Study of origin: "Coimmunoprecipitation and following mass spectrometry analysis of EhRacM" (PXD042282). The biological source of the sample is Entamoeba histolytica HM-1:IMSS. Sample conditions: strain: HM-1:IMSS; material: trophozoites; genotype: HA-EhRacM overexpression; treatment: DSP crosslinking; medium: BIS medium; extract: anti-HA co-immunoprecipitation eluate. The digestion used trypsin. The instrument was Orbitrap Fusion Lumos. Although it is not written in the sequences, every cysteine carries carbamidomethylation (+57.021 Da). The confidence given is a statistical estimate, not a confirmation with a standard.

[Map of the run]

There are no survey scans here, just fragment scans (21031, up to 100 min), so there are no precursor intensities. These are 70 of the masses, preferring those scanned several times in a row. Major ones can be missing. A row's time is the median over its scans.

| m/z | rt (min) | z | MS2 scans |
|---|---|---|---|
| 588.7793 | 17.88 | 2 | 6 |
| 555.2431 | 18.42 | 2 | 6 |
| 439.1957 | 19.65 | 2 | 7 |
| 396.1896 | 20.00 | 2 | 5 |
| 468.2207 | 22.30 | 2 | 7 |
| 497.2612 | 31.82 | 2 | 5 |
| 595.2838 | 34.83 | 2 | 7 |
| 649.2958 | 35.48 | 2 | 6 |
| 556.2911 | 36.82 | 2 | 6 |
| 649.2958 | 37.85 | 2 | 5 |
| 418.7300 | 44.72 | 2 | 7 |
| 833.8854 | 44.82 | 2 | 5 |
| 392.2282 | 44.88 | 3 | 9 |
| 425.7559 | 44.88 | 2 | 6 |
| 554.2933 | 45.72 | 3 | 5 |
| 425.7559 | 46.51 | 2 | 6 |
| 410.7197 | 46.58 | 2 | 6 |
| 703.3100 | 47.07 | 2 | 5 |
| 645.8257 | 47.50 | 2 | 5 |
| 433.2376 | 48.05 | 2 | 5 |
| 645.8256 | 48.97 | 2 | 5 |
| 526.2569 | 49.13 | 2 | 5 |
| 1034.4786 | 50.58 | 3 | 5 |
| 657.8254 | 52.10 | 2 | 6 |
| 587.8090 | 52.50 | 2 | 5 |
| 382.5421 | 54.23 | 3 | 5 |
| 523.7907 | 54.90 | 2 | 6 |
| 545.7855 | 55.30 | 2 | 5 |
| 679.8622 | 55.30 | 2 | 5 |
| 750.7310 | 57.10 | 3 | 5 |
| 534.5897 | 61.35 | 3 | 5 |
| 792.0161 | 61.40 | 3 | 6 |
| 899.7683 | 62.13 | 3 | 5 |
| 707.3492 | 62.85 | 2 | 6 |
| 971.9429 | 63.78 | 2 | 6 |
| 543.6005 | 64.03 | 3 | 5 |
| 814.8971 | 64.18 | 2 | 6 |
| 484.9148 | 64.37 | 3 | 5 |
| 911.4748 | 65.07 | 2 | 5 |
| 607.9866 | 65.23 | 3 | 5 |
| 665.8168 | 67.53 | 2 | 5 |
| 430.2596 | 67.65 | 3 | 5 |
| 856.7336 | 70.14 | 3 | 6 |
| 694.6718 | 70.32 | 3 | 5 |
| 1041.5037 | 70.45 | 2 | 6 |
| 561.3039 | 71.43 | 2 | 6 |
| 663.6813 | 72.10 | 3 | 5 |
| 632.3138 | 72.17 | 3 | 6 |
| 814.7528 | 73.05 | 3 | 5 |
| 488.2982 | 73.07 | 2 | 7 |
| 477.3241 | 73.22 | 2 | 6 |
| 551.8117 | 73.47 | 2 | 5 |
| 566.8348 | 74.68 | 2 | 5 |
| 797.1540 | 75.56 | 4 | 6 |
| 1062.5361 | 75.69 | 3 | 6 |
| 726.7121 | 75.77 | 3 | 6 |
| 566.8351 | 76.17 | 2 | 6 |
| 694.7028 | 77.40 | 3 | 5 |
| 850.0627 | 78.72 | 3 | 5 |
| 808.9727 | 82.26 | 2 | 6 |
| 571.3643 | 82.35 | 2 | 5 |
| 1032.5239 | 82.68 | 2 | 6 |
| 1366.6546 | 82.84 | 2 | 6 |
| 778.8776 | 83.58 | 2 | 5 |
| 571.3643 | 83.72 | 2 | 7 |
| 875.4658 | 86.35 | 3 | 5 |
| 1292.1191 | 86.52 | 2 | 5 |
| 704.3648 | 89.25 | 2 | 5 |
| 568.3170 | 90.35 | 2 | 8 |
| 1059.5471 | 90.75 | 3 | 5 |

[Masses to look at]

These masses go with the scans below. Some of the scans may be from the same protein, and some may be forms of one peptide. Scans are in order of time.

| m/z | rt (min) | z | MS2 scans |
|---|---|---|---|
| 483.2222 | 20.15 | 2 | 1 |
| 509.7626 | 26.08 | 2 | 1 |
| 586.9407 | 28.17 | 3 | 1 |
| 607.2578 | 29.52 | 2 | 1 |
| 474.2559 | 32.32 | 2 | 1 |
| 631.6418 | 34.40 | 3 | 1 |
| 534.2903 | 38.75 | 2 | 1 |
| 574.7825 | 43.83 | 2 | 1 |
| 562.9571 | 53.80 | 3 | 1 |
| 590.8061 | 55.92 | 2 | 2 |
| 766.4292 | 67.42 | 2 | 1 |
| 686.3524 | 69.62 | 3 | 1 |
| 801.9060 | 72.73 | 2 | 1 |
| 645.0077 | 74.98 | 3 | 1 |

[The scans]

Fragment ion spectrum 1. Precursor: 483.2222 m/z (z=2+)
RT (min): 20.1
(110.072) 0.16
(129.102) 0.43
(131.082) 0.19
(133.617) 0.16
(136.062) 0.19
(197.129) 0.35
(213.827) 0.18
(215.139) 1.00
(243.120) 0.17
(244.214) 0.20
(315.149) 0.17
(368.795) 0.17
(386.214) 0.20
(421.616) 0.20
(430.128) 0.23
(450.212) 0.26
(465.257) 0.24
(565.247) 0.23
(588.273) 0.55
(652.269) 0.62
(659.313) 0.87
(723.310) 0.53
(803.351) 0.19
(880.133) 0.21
Peak identities: [(450.212, "y(4)"), (565.247, "y(5)"), (652.269, "y(6)"), (723.310, "y(7)"), (386.214, "y(4)-CH4SO"), (588.273, "y(6)-CH4SO"), (659.313, "y(7)-CH4SO"), (215.139, "a(2)")]
Candidate sequences: {"EIASDAM(+15.99)GR": 0.99}
Protein: Heat shock protein SSA4, putative (EHI_008600, C4M0M4)

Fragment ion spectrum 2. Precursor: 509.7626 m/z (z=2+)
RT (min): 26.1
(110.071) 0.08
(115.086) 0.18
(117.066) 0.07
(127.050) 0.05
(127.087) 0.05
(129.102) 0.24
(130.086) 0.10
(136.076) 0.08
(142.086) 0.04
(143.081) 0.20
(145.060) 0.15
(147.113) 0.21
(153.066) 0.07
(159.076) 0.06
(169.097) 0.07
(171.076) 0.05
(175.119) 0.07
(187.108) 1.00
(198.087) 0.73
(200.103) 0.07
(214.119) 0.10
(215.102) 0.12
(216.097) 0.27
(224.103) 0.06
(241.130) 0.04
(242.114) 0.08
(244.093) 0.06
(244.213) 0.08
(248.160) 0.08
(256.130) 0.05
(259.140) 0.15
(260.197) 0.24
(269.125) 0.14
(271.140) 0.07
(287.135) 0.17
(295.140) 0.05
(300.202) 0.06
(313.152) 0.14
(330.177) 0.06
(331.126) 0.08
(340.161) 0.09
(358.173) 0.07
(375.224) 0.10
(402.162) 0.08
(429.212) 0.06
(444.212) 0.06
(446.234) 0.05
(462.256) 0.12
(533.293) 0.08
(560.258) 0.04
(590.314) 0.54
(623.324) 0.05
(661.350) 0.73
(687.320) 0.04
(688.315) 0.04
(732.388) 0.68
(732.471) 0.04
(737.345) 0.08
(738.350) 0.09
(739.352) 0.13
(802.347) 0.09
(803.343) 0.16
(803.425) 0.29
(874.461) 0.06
Peak identities: [(147.113, "y(1)"), (260.197, "y(2)"), (375.224, "y(3)"), (462.256, "y(4)"), (533.293, "y(5)"), (590.314, "y(6)"), (661.350, "y(7)"), (732.388, "y(8)"), (803.425, "y(9)"), (874.461, "y(10)"), (145.060, "b(2)"), (216.097, "b(3)"), (287.135, "b(4)"), (358.173, "b(5)"), (429.212, "b(6)"), (129.102, "y(1)-H2O"), (130.086, "y(1)-NH3"), (127.050, "b(2)-H2O"), (198.087, "b(3)-H2O"), (269.125, "b(4)-H2O"), (340.161, "b(5)-H2O"), (117.066, "a(2)"), (259.140, "a(4)"), (330.177, "a(5)"), (115.086, "AA-CO internal"), (143.081, "AA internal"), (159.076, "SA internal"), (200.103, "AAG internal"), (214.119, "AAA internal"), (271.140, "AAAG internal"), (331.126, "GASD internal")]
Candidate sequences: {"GSAAAAGASDLK": 0.99}
Protein: Myosin heavy chain (EHI_140720, C4M3P4)

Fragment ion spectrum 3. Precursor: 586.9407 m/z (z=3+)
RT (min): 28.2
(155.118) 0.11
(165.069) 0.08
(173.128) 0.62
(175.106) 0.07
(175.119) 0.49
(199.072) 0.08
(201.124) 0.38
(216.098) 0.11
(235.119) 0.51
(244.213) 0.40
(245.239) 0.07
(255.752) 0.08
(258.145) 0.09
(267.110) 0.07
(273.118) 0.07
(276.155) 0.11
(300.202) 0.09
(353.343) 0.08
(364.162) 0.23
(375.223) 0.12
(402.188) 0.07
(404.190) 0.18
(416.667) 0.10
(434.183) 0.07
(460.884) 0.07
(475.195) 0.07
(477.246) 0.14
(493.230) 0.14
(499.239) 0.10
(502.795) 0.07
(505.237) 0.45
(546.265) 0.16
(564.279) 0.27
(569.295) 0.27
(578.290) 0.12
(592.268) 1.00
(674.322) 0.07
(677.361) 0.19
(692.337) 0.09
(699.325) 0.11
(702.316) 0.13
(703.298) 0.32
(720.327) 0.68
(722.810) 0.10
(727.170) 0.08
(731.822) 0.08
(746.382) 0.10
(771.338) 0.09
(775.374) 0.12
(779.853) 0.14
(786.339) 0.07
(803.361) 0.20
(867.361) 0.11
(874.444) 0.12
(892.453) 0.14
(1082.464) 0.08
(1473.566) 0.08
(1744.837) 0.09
Peak identities: [(175.119, "y(1)"), (404.190, "y(3)"), (505.237, "y(4)"), (592.268, "y(5)"), (720.327, "y(6)"), (867.361, "y(7)"), (434.183, "y(7)(2+)"), (1082.464, "y(9)"), (779.853, "y(13)(2+)"), (201.124, "b(2)"), (564.279, "b(5)"), (677.361, "b(6)"), (892.453, "b(8)"), (273.118, "y(2)-NH3"), (702.316, "y(6)-H2O"), (703.298, "y(6)-NH3"), (803.361, "y(7)-CH4SO"), (402.188, "y(7)-CH4SO(2+)"), (722.810, "y(12)-NH3(2+)"), (771.338, "y(13)-NH3(2+)"), (546.265, "b(5)-H2O"), (746.382, "b(7)-H2O"), (874.444, "b(8)-H2O"), (173.128, "a(2)"), (216.098, "SQ internal"), (235.119, "PH internal"), (267.110, "HE internal"), (364.162, "PHE internal"), (477.246, "PHEL internal"), (692.337, "PHELSQ internal")]
Candidate sequences: {"VTPHELSQM(+15.99)QSTNDR": 0.99}
Protein: Protein kinase domain containing protein (EHI_110250, C4LU78)

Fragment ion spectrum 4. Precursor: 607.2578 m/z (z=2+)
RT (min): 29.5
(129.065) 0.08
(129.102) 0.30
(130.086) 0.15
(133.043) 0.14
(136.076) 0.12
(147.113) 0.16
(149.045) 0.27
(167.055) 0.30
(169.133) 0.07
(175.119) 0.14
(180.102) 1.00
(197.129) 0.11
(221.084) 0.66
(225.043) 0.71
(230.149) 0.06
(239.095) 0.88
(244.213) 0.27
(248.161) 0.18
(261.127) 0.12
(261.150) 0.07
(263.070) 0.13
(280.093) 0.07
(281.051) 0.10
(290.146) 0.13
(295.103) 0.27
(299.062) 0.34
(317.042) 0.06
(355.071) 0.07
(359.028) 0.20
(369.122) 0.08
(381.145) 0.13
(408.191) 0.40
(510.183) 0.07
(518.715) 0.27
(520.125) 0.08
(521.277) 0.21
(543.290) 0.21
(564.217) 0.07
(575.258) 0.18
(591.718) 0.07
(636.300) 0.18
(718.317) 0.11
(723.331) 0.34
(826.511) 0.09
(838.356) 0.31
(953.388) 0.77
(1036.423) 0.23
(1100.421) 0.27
Peak identities: [(147.113, "y(1)"), (248.161, "y(2)"), (408.191, "y(3)"), (521.277, "y(4)"), (636.300, "y(5)"), (723.331, "y(6)"), (838.356, "y(7)"), (953.388, "y(8)"), (1100.421, "y(9)"), (261.127, "b(2)"), (129.102, "y(1)-H2O"), (130.086, "y(1)-NH3"), (230.149, "y(2)-H2O"), (1036.423, "y(9)-CH4SO"), (197.129, "b(2)-CH4SO"), (575.258, "p-CH4SO(2+)"), (133.043, "immonium C(cam)")]
Candidate sequences: {"IM(+15.99)DDSDICTK": 0.99}
Protein: Short chain dehydrogenase family protein (EHI_179310, C4M9X1)

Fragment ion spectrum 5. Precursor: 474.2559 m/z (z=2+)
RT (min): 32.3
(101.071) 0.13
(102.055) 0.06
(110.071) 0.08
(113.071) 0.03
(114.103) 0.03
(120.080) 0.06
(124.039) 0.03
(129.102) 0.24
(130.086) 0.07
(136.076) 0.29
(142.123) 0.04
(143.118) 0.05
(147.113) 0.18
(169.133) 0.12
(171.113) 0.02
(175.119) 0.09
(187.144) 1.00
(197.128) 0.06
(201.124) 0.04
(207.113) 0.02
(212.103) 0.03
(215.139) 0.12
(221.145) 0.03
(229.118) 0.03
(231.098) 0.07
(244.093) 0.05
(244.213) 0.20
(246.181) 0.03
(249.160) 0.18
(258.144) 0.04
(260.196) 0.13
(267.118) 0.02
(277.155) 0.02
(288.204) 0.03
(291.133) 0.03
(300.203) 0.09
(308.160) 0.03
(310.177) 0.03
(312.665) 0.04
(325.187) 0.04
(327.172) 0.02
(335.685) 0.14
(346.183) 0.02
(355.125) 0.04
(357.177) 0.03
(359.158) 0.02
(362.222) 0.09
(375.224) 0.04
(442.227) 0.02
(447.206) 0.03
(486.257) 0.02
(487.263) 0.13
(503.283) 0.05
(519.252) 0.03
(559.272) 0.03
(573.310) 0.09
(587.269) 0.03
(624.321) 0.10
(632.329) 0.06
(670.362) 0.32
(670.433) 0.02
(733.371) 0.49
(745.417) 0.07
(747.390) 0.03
Peak identities: [(147.113, "y(1)"), (260.196, "y(2)"), (375.224, "y(3)"), (503.283, "y(4)"), (632.329, "y(5)"), (733.371, "y(6)"), (215.139, "b(2)"), (129.102, "y(1)-H2O"), (130.086, "y(1)-NH3"), (486.257, "y(4)-NH3"), (197.128, "b(2)-H2O"), (187.144, "a(2)"), (357.177, "QDI internal"), (359.158, "TEQ internal"), (101.071, "immonium Q"), (102.055, "immonium E")]
Candidate sequences: {"TITEQDIK": 0.99}
Protein: Myosin heavy chain (EHI_140720, C4M3P4)

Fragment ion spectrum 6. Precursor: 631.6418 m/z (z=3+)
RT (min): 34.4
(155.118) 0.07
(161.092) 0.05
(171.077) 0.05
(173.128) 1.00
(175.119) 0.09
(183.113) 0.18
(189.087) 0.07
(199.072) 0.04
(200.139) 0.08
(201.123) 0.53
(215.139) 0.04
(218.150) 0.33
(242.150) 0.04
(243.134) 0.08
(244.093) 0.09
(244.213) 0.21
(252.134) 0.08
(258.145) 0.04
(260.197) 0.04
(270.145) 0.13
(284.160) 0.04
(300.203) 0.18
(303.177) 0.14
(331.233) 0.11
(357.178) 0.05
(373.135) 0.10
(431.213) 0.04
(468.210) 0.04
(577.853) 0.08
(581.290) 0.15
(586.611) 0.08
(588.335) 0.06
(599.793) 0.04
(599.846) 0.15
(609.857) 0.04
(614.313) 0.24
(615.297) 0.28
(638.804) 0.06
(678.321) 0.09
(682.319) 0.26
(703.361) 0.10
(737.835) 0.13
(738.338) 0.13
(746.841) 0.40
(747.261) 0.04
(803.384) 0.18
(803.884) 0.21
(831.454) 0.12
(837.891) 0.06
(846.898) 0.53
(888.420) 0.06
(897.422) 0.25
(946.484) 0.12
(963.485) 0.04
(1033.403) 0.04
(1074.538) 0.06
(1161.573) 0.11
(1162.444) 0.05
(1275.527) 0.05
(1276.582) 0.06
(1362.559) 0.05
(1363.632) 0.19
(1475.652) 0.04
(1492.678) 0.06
Peak identities: [(218.150, "y(2)"), (331.233, "y(3)"), (588.335, "y(5)"), (703.361, "y(6)"), (831.454, "y(7)"), (946.484, "y(8)"), (1074.538, "y(9)"), (1161.573, "y(10)"), (581.290, "y(10)(2+)"), (638.804, "y(11)(2+)"), (1363.632, "y(12)"), (682.319, "y(12)(2+)"), (1492.678, "y(13)"), (746.841, "y(13)(2+)"), (803.384, "y(14)(2+)"), (846.898, "y(15)(2+)"), (897.422, "y(16)(2+)"), (201.123, "b(2)"), (200.139, "y(2)-H2O"), (1475.652, "y(13)-NH3"), (737.835, "y(13)-H2O(2+)"), (837.891, "y(15)-H2O(2+)"), (888.420, "y(16)-H2O(2+)"), (183.113, "b(2)-H2O"), (270.145, "b(3)-H2O"), (173.128, "a(2)"), (161.092, "TS-CO internal"), (171.077, "TS-H2O internal"), (189.087, "TS internal"), (215.139, "LE-CO internal"), (242.150, "QI internal"), (243.134, "LE internal"), (244.093, "QD internal"), (373.135, "DEQ internal"), (431.213, "TSLE internal"), (738.338, "y(13)-H2O(2+) iso1"), (803.884, "y(14)(2+) iso1")]
Candidate sequences: {"VTSLESDSQDKDEQIAK": 0.99}
Protein: Myosin heavy chain (EHI_140720, C4M3P4)

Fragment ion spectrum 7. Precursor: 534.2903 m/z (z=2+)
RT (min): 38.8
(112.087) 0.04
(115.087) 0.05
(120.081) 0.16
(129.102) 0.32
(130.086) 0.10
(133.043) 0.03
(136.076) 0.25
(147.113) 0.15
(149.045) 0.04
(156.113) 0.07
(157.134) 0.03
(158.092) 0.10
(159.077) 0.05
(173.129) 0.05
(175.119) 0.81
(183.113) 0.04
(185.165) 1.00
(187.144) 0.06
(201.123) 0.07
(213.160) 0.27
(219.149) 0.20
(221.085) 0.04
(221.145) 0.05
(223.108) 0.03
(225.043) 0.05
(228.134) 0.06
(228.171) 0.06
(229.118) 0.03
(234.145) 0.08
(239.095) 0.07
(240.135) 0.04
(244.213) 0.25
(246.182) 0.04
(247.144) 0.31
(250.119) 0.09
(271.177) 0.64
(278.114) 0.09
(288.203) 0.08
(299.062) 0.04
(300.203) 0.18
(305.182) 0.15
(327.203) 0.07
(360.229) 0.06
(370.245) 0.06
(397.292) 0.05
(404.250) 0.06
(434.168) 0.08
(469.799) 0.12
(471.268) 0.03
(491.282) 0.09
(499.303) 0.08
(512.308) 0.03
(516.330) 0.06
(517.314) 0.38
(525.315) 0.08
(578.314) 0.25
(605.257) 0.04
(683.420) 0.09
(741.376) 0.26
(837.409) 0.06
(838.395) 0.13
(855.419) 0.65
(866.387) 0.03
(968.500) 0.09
Peak identities: [(147.113, "y(1)"), (234.145, "y(2)"), (305.182, "y(3)"), (404.250, "y(4)"), (491.282, "y(5)"), (578.314, "y(6)"), (741.376, "y(7)"), (855.419, "y(8)"), (968.500, "y(9)"), (213.160, "b(2)"), (327.203, "b(3)"), (129.102, "y(1)-H2O"), (130.086, "y(1)-NH3"), (837.409, "y(8)-H2O"), (838.395, "y(8)-NH3"), (185.165, "a(2)"), (159.077, "AS internal"), (228.134, "IN internal"), (250.119, "NY-CO internal"), (278.114, "NY internal"), (136.076, "immonium Y")]
Candidate sequences: {"VINYSSVASK": 0.99}
Protein: Short chain dehydrogenase family protein (EHI_179310, C4M9X1)

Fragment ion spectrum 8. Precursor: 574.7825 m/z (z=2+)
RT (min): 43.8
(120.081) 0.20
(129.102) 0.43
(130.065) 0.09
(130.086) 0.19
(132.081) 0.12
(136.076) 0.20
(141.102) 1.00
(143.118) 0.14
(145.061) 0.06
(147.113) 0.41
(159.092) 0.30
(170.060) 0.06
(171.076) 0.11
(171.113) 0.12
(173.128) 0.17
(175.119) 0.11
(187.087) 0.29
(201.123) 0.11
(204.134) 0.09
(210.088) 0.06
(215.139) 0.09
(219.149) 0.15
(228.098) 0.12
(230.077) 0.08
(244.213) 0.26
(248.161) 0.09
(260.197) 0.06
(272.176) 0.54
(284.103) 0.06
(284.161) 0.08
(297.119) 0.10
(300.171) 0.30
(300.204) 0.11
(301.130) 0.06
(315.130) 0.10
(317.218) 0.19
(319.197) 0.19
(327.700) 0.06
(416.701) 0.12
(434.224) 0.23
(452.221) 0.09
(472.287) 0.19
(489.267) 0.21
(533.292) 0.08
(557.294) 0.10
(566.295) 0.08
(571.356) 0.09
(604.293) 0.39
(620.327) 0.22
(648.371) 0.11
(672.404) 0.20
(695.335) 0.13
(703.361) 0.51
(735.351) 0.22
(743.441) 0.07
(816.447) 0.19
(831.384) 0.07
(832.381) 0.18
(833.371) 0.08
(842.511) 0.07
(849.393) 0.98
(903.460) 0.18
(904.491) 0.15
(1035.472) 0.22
Peak identities: [(147.113, "y(1)"), (248.161, "y(2)"), (319.197, "y(3)"), (434.224, "y(4)"), (533.292, "y(5)"), (620.327, "y(6)"), (735.351, "y(7)"), (849.393, "y(8)"), (1035.472, "y(9)"), (300.171, "b(2)"), (129.102, "y(1)-H2O"), (130.086, "y(1)-NH3"), (831.384, "y(8)-H2O"), (272.176, "a(2)"), (159.092, "immonium W")]
Candidate sequences: {"LWNDSVDATK": 0.99}
Protein: Short chain dehydrogenase family protein (EHI_179310, C4M9X1)
Apparently also in the isolation window: GSTSLVDGDGLK, 2+, precursor 574.79. Ions: b(2) 145.061, y(2) 260.197, y(3) 317.218, y(5) 489.267, y(6) 604.293, y(7) 703.361, y(8) 816.447

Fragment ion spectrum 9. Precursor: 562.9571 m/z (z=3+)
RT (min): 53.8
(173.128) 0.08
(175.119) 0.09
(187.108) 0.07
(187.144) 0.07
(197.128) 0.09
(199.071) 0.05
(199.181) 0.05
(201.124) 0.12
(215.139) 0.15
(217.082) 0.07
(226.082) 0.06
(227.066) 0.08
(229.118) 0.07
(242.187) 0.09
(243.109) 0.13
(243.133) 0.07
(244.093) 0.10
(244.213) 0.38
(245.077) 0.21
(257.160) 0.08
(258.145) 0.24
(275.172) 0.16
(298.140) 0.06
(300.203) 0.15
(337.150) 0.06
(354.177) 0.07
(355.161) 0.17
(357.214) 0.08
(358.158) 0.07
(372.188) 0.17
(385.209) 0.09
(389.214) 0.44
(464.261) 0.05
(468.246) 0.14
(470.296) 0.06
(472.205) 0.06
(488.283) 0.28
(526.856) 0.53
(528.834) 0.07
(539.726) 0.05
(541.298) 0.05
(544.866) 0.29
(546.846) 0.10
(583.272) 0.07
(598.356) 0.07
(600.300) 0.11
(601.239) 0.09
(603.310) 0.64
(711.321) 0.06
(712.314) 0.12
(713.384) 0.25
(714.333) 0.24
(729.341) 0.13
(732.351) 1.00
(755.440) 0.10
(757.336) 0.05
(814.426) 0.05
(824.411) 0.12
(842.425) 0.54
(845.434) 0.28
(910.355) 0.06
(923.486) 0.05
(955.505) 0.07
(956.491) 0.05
Peak identities: [(275.172, "y(2)"), (389.214, "y(3)"), (488.283, "y(4)"), (603.310, "y(5)"), (732.351, "y(6)"), (845.434, "y(7)"), (242.187, "b(2)"), (357.214, "b(3)"), (470.296, "b(4)"), (598.356, "b(5)"), (713.384, "b(6)"), (842.425, "b(7)"), (955.505, "b(8)"), (257.160, "y(2)-H2O"), (258.145, "y(2)-NH3"), (372.188, "y(3)-NH3"), (824.411, "b(7)-H2O"), (814.426, "a(7)"), (201.124, "DL-CO internal"), (215.139, "EI-CO internal"), (217.082, "DE-CO internal"), (227.066, "DE-H2O internal"), (229.118, "DL internal"), (243.109, "NQ internal"), (243.133, "EI internal"), (244.093, "QD internal"), (245.077, "DE internal"), (358.158, "DEI internal"), (472.205, "DLQD internal")]
Candidate sequences: {"IKDLQDEIEDVNQK": 0.99}
Protein: Myosin heavy chain (EHI_140720, C4M3P4)

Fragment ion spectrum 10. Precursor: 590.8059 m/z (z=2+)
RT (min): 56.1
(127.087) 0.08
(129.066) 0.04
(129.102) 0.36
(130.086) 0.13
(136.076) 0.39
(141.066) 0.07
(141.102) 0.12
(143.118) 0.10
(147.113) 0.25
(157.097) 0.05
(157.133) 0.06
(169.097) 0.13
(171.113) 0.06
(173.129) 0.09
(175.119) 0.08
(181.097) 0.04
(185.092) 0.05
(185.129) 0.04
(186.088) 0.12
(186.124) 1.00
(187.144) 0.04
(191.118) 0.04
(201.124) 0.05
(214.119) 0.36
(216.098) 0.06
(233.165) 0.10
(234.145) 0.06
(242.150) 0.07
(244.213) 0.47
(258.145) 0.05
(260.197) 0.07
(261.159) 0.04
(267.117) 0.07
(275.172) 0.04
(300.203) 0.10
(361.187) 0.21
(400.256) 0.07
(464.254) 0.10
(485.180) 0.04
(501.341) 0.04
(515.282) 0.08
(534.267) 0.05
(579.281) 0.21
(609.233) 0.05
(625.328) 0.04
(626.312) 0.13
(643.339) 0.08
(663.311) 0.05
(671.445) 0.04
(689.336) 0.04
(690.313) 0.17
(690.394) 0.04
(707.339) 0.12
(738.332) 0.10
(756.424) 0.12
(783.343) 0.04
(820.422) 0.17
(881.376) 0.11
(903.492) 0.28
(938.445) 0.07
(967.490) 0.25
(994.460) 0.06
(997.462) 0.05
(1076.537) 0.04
Peak identities: [(147.113, "y(1)"), (234.145, "y(2)"), (643.339, "y(5)"), (129.102, "y(1)-H2O"), (130.086, "y(1)-NH3"), (625.328, "y(5)-H2O"), (626.312, "y(5)-NH3"), (136.076, "immonium Y")]
Candidate sequences: {"KDFFFYVSK": 0.55}
Protein: TLDc domain-containing protein (EHI_013280, C4LX94), if the peptide is right

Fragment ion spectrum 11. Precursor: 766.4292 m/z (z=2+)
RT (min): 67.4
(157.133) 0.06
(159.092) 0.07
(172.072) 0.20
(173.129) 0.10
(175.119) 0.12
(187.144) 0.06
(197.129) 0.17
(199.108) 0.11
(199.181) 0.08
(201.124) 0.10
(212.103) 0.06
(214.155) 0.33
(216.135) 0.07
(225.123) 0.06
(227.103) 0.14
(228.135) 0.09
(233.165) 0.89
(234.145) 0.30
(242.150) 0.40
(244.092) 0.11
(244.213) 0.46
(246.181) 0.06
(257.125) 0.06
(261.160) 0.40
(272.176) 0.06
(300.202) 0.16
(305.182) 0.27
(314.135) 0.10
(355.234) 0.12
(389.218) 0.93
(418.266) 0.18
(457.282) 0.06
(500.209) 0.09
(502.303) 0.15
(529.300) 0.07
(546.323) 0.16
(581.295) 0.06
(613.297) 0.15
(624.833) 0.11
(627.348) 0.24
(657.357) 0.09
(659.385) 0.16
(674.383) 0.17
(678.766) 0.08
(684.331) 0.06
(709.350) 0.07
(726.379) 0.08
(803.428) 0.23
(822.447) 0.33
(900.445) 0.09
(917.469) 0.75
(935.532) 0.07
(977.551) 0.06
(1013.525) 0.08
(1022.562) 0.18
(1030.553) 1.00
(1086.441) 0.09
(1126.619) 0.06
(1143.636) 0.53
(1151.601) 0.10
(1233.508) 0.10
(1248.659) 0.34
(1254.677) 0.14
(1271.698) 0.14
Peak identities: [(234.145, "y(2)"), (305.182, "y(3)"), (418.266, "y(4)"), (546.323, "y(5)"), (674.383, "y(6)"), (803.428, "y(7)"), (917.469, "y(8)"), (1030.553, "y(9)"), (1143.636, "y(10)"), (1271.698, "y(11)"), (261.160, "b(2)"), (389.218, "b(3)"), (502.303, "b(4)"), (216.135, "y(2)-H2O"), (529.300, "y(5)-NH3"), (657.357, "y(6)-NH3"), (900.445, "y(8)-NH3"), (1013.525, "y(9)-NH3"), (1126.619, "y(10)-NH3"), (1254.677, "y(11)-NH3"), (627.348, "y(11)-H2O(2+)"), (233.165, "a(2)"), (214.155, "LQ-CO internal"), (228.135, "LN internal"), (242.150, "LQ internal"), (244.092, "NE internal"), (257.125, "QQ internal"), (355.234, "LQI internal"), (500.209, "NEQQ internal")]
Candidate sequences: {"FLQILNEQQLASK": 0.99}
Protein: Protein kinase domain containing protein (EHI_110250, C4LU78)

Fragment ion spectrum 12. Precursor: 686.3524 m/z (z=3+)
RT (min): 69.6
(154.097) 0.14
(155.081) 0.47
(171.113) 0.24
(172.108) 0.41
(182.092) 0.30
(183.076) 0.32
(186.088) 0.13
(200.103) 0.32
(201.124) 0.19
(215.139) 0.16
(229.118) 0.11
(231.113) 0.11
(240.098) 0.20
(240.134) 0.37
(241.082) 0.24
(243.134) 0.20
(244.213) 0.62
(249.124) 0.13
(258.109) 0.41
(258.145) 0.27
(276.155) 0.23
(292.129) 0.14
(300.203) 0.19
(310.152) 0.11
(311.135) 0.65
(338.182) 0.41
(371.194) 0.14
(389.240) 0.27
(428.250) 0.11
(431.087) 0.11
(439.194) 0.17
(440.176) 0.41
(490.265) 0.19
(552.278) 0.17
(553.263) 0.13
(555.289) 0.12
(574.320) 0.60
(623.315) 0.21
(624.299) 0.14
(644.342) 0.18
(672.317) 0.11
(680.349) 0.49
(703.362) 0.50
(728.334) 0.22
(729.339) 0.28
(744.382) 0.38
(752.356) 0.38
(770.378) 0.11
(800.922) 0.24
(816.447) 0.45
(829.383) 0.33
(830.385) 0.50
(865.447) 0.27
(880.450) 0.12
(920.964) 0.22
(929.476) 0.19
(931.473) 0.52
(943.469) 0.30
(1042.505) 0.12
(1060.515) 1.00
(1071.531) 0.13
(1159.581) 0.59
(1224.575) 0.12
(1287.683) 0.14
Peak identities: [(276.155, "y(2)"), (389.240, "y(3)"), (574.320, "y(5)"), (703.362, "y(6)"), (816.447, "y(7)"), (931.473, "y(8)"), (1060.515, "y(9)"), (1159.581, "y(10)"), (1287.683, "y(11)"), (644.342, "y(11)(2+)"), (744.382, "y(13)(2+)"), (800.922, "y(14)(2+)"), (865.447, "y(15)(2+)"), (929.476, "y(16)(2+)"), (200.103, "b(2)"), (258.145, "y(2)-H2O"), (1042.505, "y(9)-H2O"), (920.964, "y(16)-NH3(2+)"), (182.092, "b(2)-H2O"), (183.076, "b(2)-NH3"), (310.152, "b(3)-H2O"), (311.135, "b(3)-NH3"), (439.194, "b(4)-H2O"), (440.176, "b(4)-NH3"), (552.278, "b(5)-H2O"), (553.263, "b(5)-NH3"), (623.315, "b(6)-H2O"), (624.299, "b(6)-NH3"), (752.356, "b(7)-H2O"), (880.450, "b(8)-H2O"), (490.265, "b(9)-H2O(2+)"), (1224.575, "b(11)-NH3"), (172.108, "a(2)"), (680.349, "p-H2O(3+)"), (186.088, "GQ internal"), (201.124, "VE-CO internal"), (215.139, "EL-CO internal"), (229.118, "VE internal"), (240.098, "QE-H2O internal"), (243.134, "EL internal"), (258.109, "QE internal"), (371.194, "QEL internal"), (428.250, "AEKV internal")]
Candidate sequences: {"QAQELAEKVEDLEGQLEK": 0.99}
Protein: Myosin heavy chain (EHI_140720, C4M3P4)

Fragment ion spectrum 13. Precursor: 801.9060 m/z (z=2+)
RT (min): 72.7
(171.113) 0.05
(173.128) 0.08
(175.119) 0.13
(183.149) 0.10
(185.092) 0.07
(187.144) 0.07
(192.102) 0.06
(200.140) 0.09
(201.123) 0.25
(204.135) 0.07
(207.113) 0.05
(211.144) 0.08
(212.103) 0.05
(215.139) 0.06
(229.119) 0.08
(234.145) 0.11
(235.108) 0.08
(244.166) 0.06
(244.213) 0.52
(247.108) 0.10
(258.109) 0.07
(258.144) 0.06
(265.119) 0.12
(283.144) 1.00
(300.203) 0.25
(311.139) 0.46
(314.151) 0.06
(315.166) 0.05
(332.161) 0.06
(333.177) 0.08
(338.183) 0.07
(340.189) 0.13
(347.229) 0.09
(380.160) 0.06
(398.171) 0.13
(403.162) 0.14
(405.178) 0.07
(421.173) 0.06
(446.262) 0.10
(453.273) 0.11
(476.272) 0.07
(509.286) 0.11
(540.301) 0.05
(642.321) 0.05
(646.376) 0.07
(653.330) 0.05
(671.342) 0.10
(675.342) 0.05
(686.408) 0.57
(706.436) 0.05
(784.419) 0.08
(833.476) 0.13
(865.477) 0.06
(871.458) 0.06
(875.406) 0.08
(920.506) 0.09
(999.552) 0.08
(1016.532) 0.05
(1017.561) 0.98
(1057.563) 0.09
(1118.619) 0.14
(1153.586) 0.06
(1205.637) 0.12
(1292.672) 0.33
Peak identities: [(234.145, "y(2)"), (347.229, "y(3)"), (476.272, "y(4)"), (686.408, "y(6)"), (833.476, "y(7)"), (920.506, "y(8)"), (1017.561, "y(9)"), (509.286, "y(9)(2+)"), (1118.619, "y(10)"), (1205.637, "y(11)"), (1292.672, "y(12)"), (311.139, "b(2)"), (398.171, "b(3)"), (999.552, "y(9)-H2O"), (380.160, "b(3)-H2O"), (283.144, "a(2)"), (173.128, "LS-CO internal"), (183.149, "PL-CO internal"), (185.092, "PS internal"), (201.123, "LS internal"), (207.113, "FS-CO internal"), (211.144, "PL internal"), (235.108, "FS internal"), (314.151, "PSF-H2O internal"), (332.161, "PSF internal"), (340.189, "PLE internal"), (453.273, "PLEL internal"), (540.301, "PLELS internal"), (671.342, "PSFPLE internal")]
Candidate sequences: {"YFSSTPSFPLELSK": 0.99}
Protein: Protein kinase domain containing protein (EHI_110250, C4LU78)

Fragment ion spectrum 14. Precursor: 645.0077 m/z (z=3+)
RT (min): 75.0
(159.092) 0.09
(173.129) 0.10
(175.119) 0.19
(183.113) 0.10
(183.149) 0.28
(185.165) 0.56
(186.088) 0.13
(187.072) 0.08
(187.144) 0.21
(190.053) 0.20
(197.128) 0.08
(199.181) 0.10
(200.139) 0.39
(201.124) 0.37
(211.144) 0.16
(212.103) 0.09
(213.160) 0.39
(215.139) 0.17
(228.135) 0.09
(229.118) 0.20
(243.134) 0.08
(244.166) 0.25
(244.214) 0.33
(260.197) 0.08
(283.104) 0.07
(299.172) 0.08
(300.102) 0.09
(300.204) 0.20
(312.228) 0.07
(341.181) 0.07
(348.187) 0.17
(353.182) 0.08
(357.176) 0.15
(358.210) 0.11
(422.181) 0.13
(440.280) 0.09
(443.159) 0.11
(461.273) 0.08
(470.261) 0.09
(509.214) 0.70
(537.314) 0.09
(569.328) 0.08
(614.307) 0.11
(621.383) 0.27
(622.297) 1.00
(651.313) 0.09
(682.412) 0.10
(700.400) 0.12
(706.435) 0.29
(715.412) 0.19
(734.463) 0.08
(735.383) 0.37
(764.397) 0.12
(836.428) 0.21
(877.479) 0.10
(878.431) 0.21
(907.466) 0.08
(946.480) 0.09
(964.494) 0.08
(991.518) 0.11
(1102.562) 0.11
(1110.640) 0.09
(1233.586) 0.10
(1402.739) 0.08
Peak identities: [(175.119, "y(1)"), (422.181, "y(3)"), (509.214, "y(4)"), (622.297, "y(5)"), (735.383, "y(6)"), (836.428, "y(7)"), (907.466, "y(8)"), (964.494, "y(9)"), (213.160, "b(2)"), (312.228, "b(3)"), (569.328, "b(5)"), (682.412, "b(6)"), (946.480, "y(9)-H2O"), (1233.586, "y(12)-H2O"), (185.165, "a(2)"), (357.176, "VEQ internal"), (470.261, "IVEQ internal")]
Candidate sequences: {"VIVEQLADTGATIISCSR": 0.99}
Protein: Short chain dehydrogenase family protein (EHI_179310, C4M9X1)

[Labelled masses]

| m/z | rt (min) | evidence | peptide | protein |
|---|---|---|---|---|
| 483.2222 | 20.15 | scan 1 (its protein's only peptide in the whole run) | EIASDAM(+15.99)GR | Heat shock protein SSA4, putative (C4M0M4) (rests on one peptide) |
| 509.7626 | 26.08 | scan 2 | GSAAAAGASDLK | Myosin heavy chain (C4M3P4) |
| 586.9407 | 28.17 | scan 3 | VTPHELSQM(+15.99)QSTNDR | Protein kinase domain containing protein (C4LU78) |
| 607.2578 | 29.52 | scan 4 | IM(+15.99)DDSDICTK | Short chain dehydrogenase family protein (C4M9X1) |
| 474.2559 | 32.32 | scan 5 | TITEQDIK | Myosin heavy chain (C4M3P4) |
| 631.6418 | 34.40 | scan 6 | VTSLESDSQDKDEQIAK | Myosin heavy chain (C4M3P4) |
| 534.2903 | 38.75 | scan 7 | VINYSSVASK | Short chain dehydrogenase family protein (C4M9X1) |
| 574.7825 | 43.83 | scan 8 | LWNDSVDATK | Short chain dehydrogenase family protein (C4M9X1) |
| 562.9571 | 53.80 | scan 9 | IKDLQDEIEDVNQK | Myosin heavy chain (C4M3P4) |
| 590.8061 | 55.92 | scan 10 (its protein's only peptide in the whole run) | KDFFFYVSK (uncertain) | TLDc domain-containing protein (C4LX94), if the peptide is right (rests on one peptide) |
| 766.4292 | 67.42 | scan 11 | FLQILNEQQLASK | Protein kinase domain containing protein (C4LU78) |
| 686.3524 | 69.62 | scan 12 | QAQELAEKVEDLEGQLEK | Myosin heavy chain (C4M3P4) |
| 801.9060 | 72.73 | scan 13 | YFSSTPSFPLELSK | Protein kinase domain containing protein (C4LU78) |
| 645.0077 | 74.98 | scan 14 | VIVEQLADTGATIISCSR | Short chain dehydrogenase family protein (C4M9X1) |

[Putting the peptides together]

- Scans 2, 5, 6, 9 and 12: 5 peptides of Myosin heavy chain (EHI_140720, C4M3P4). These scans cover residues 1164-1171, 1221-1238, 1241-1252, 1255-1268 and 1283-1299 of its 1312 residues.
- Scans 3, 11 and 13: 3 peptides of Protein kinase domain containing protein (EHI_110250, C4LU78). These scans cover residues 239-252, 409-421 and 568-582 of its 633 residues.
- Scans 4, 7, 8 and 14: 4 peptides of Short chain dehydrogenase family protein (EHI_179310, C4M9X1). These scans cover residues 52-69, 167-176 and 289-308 of its 311 residues.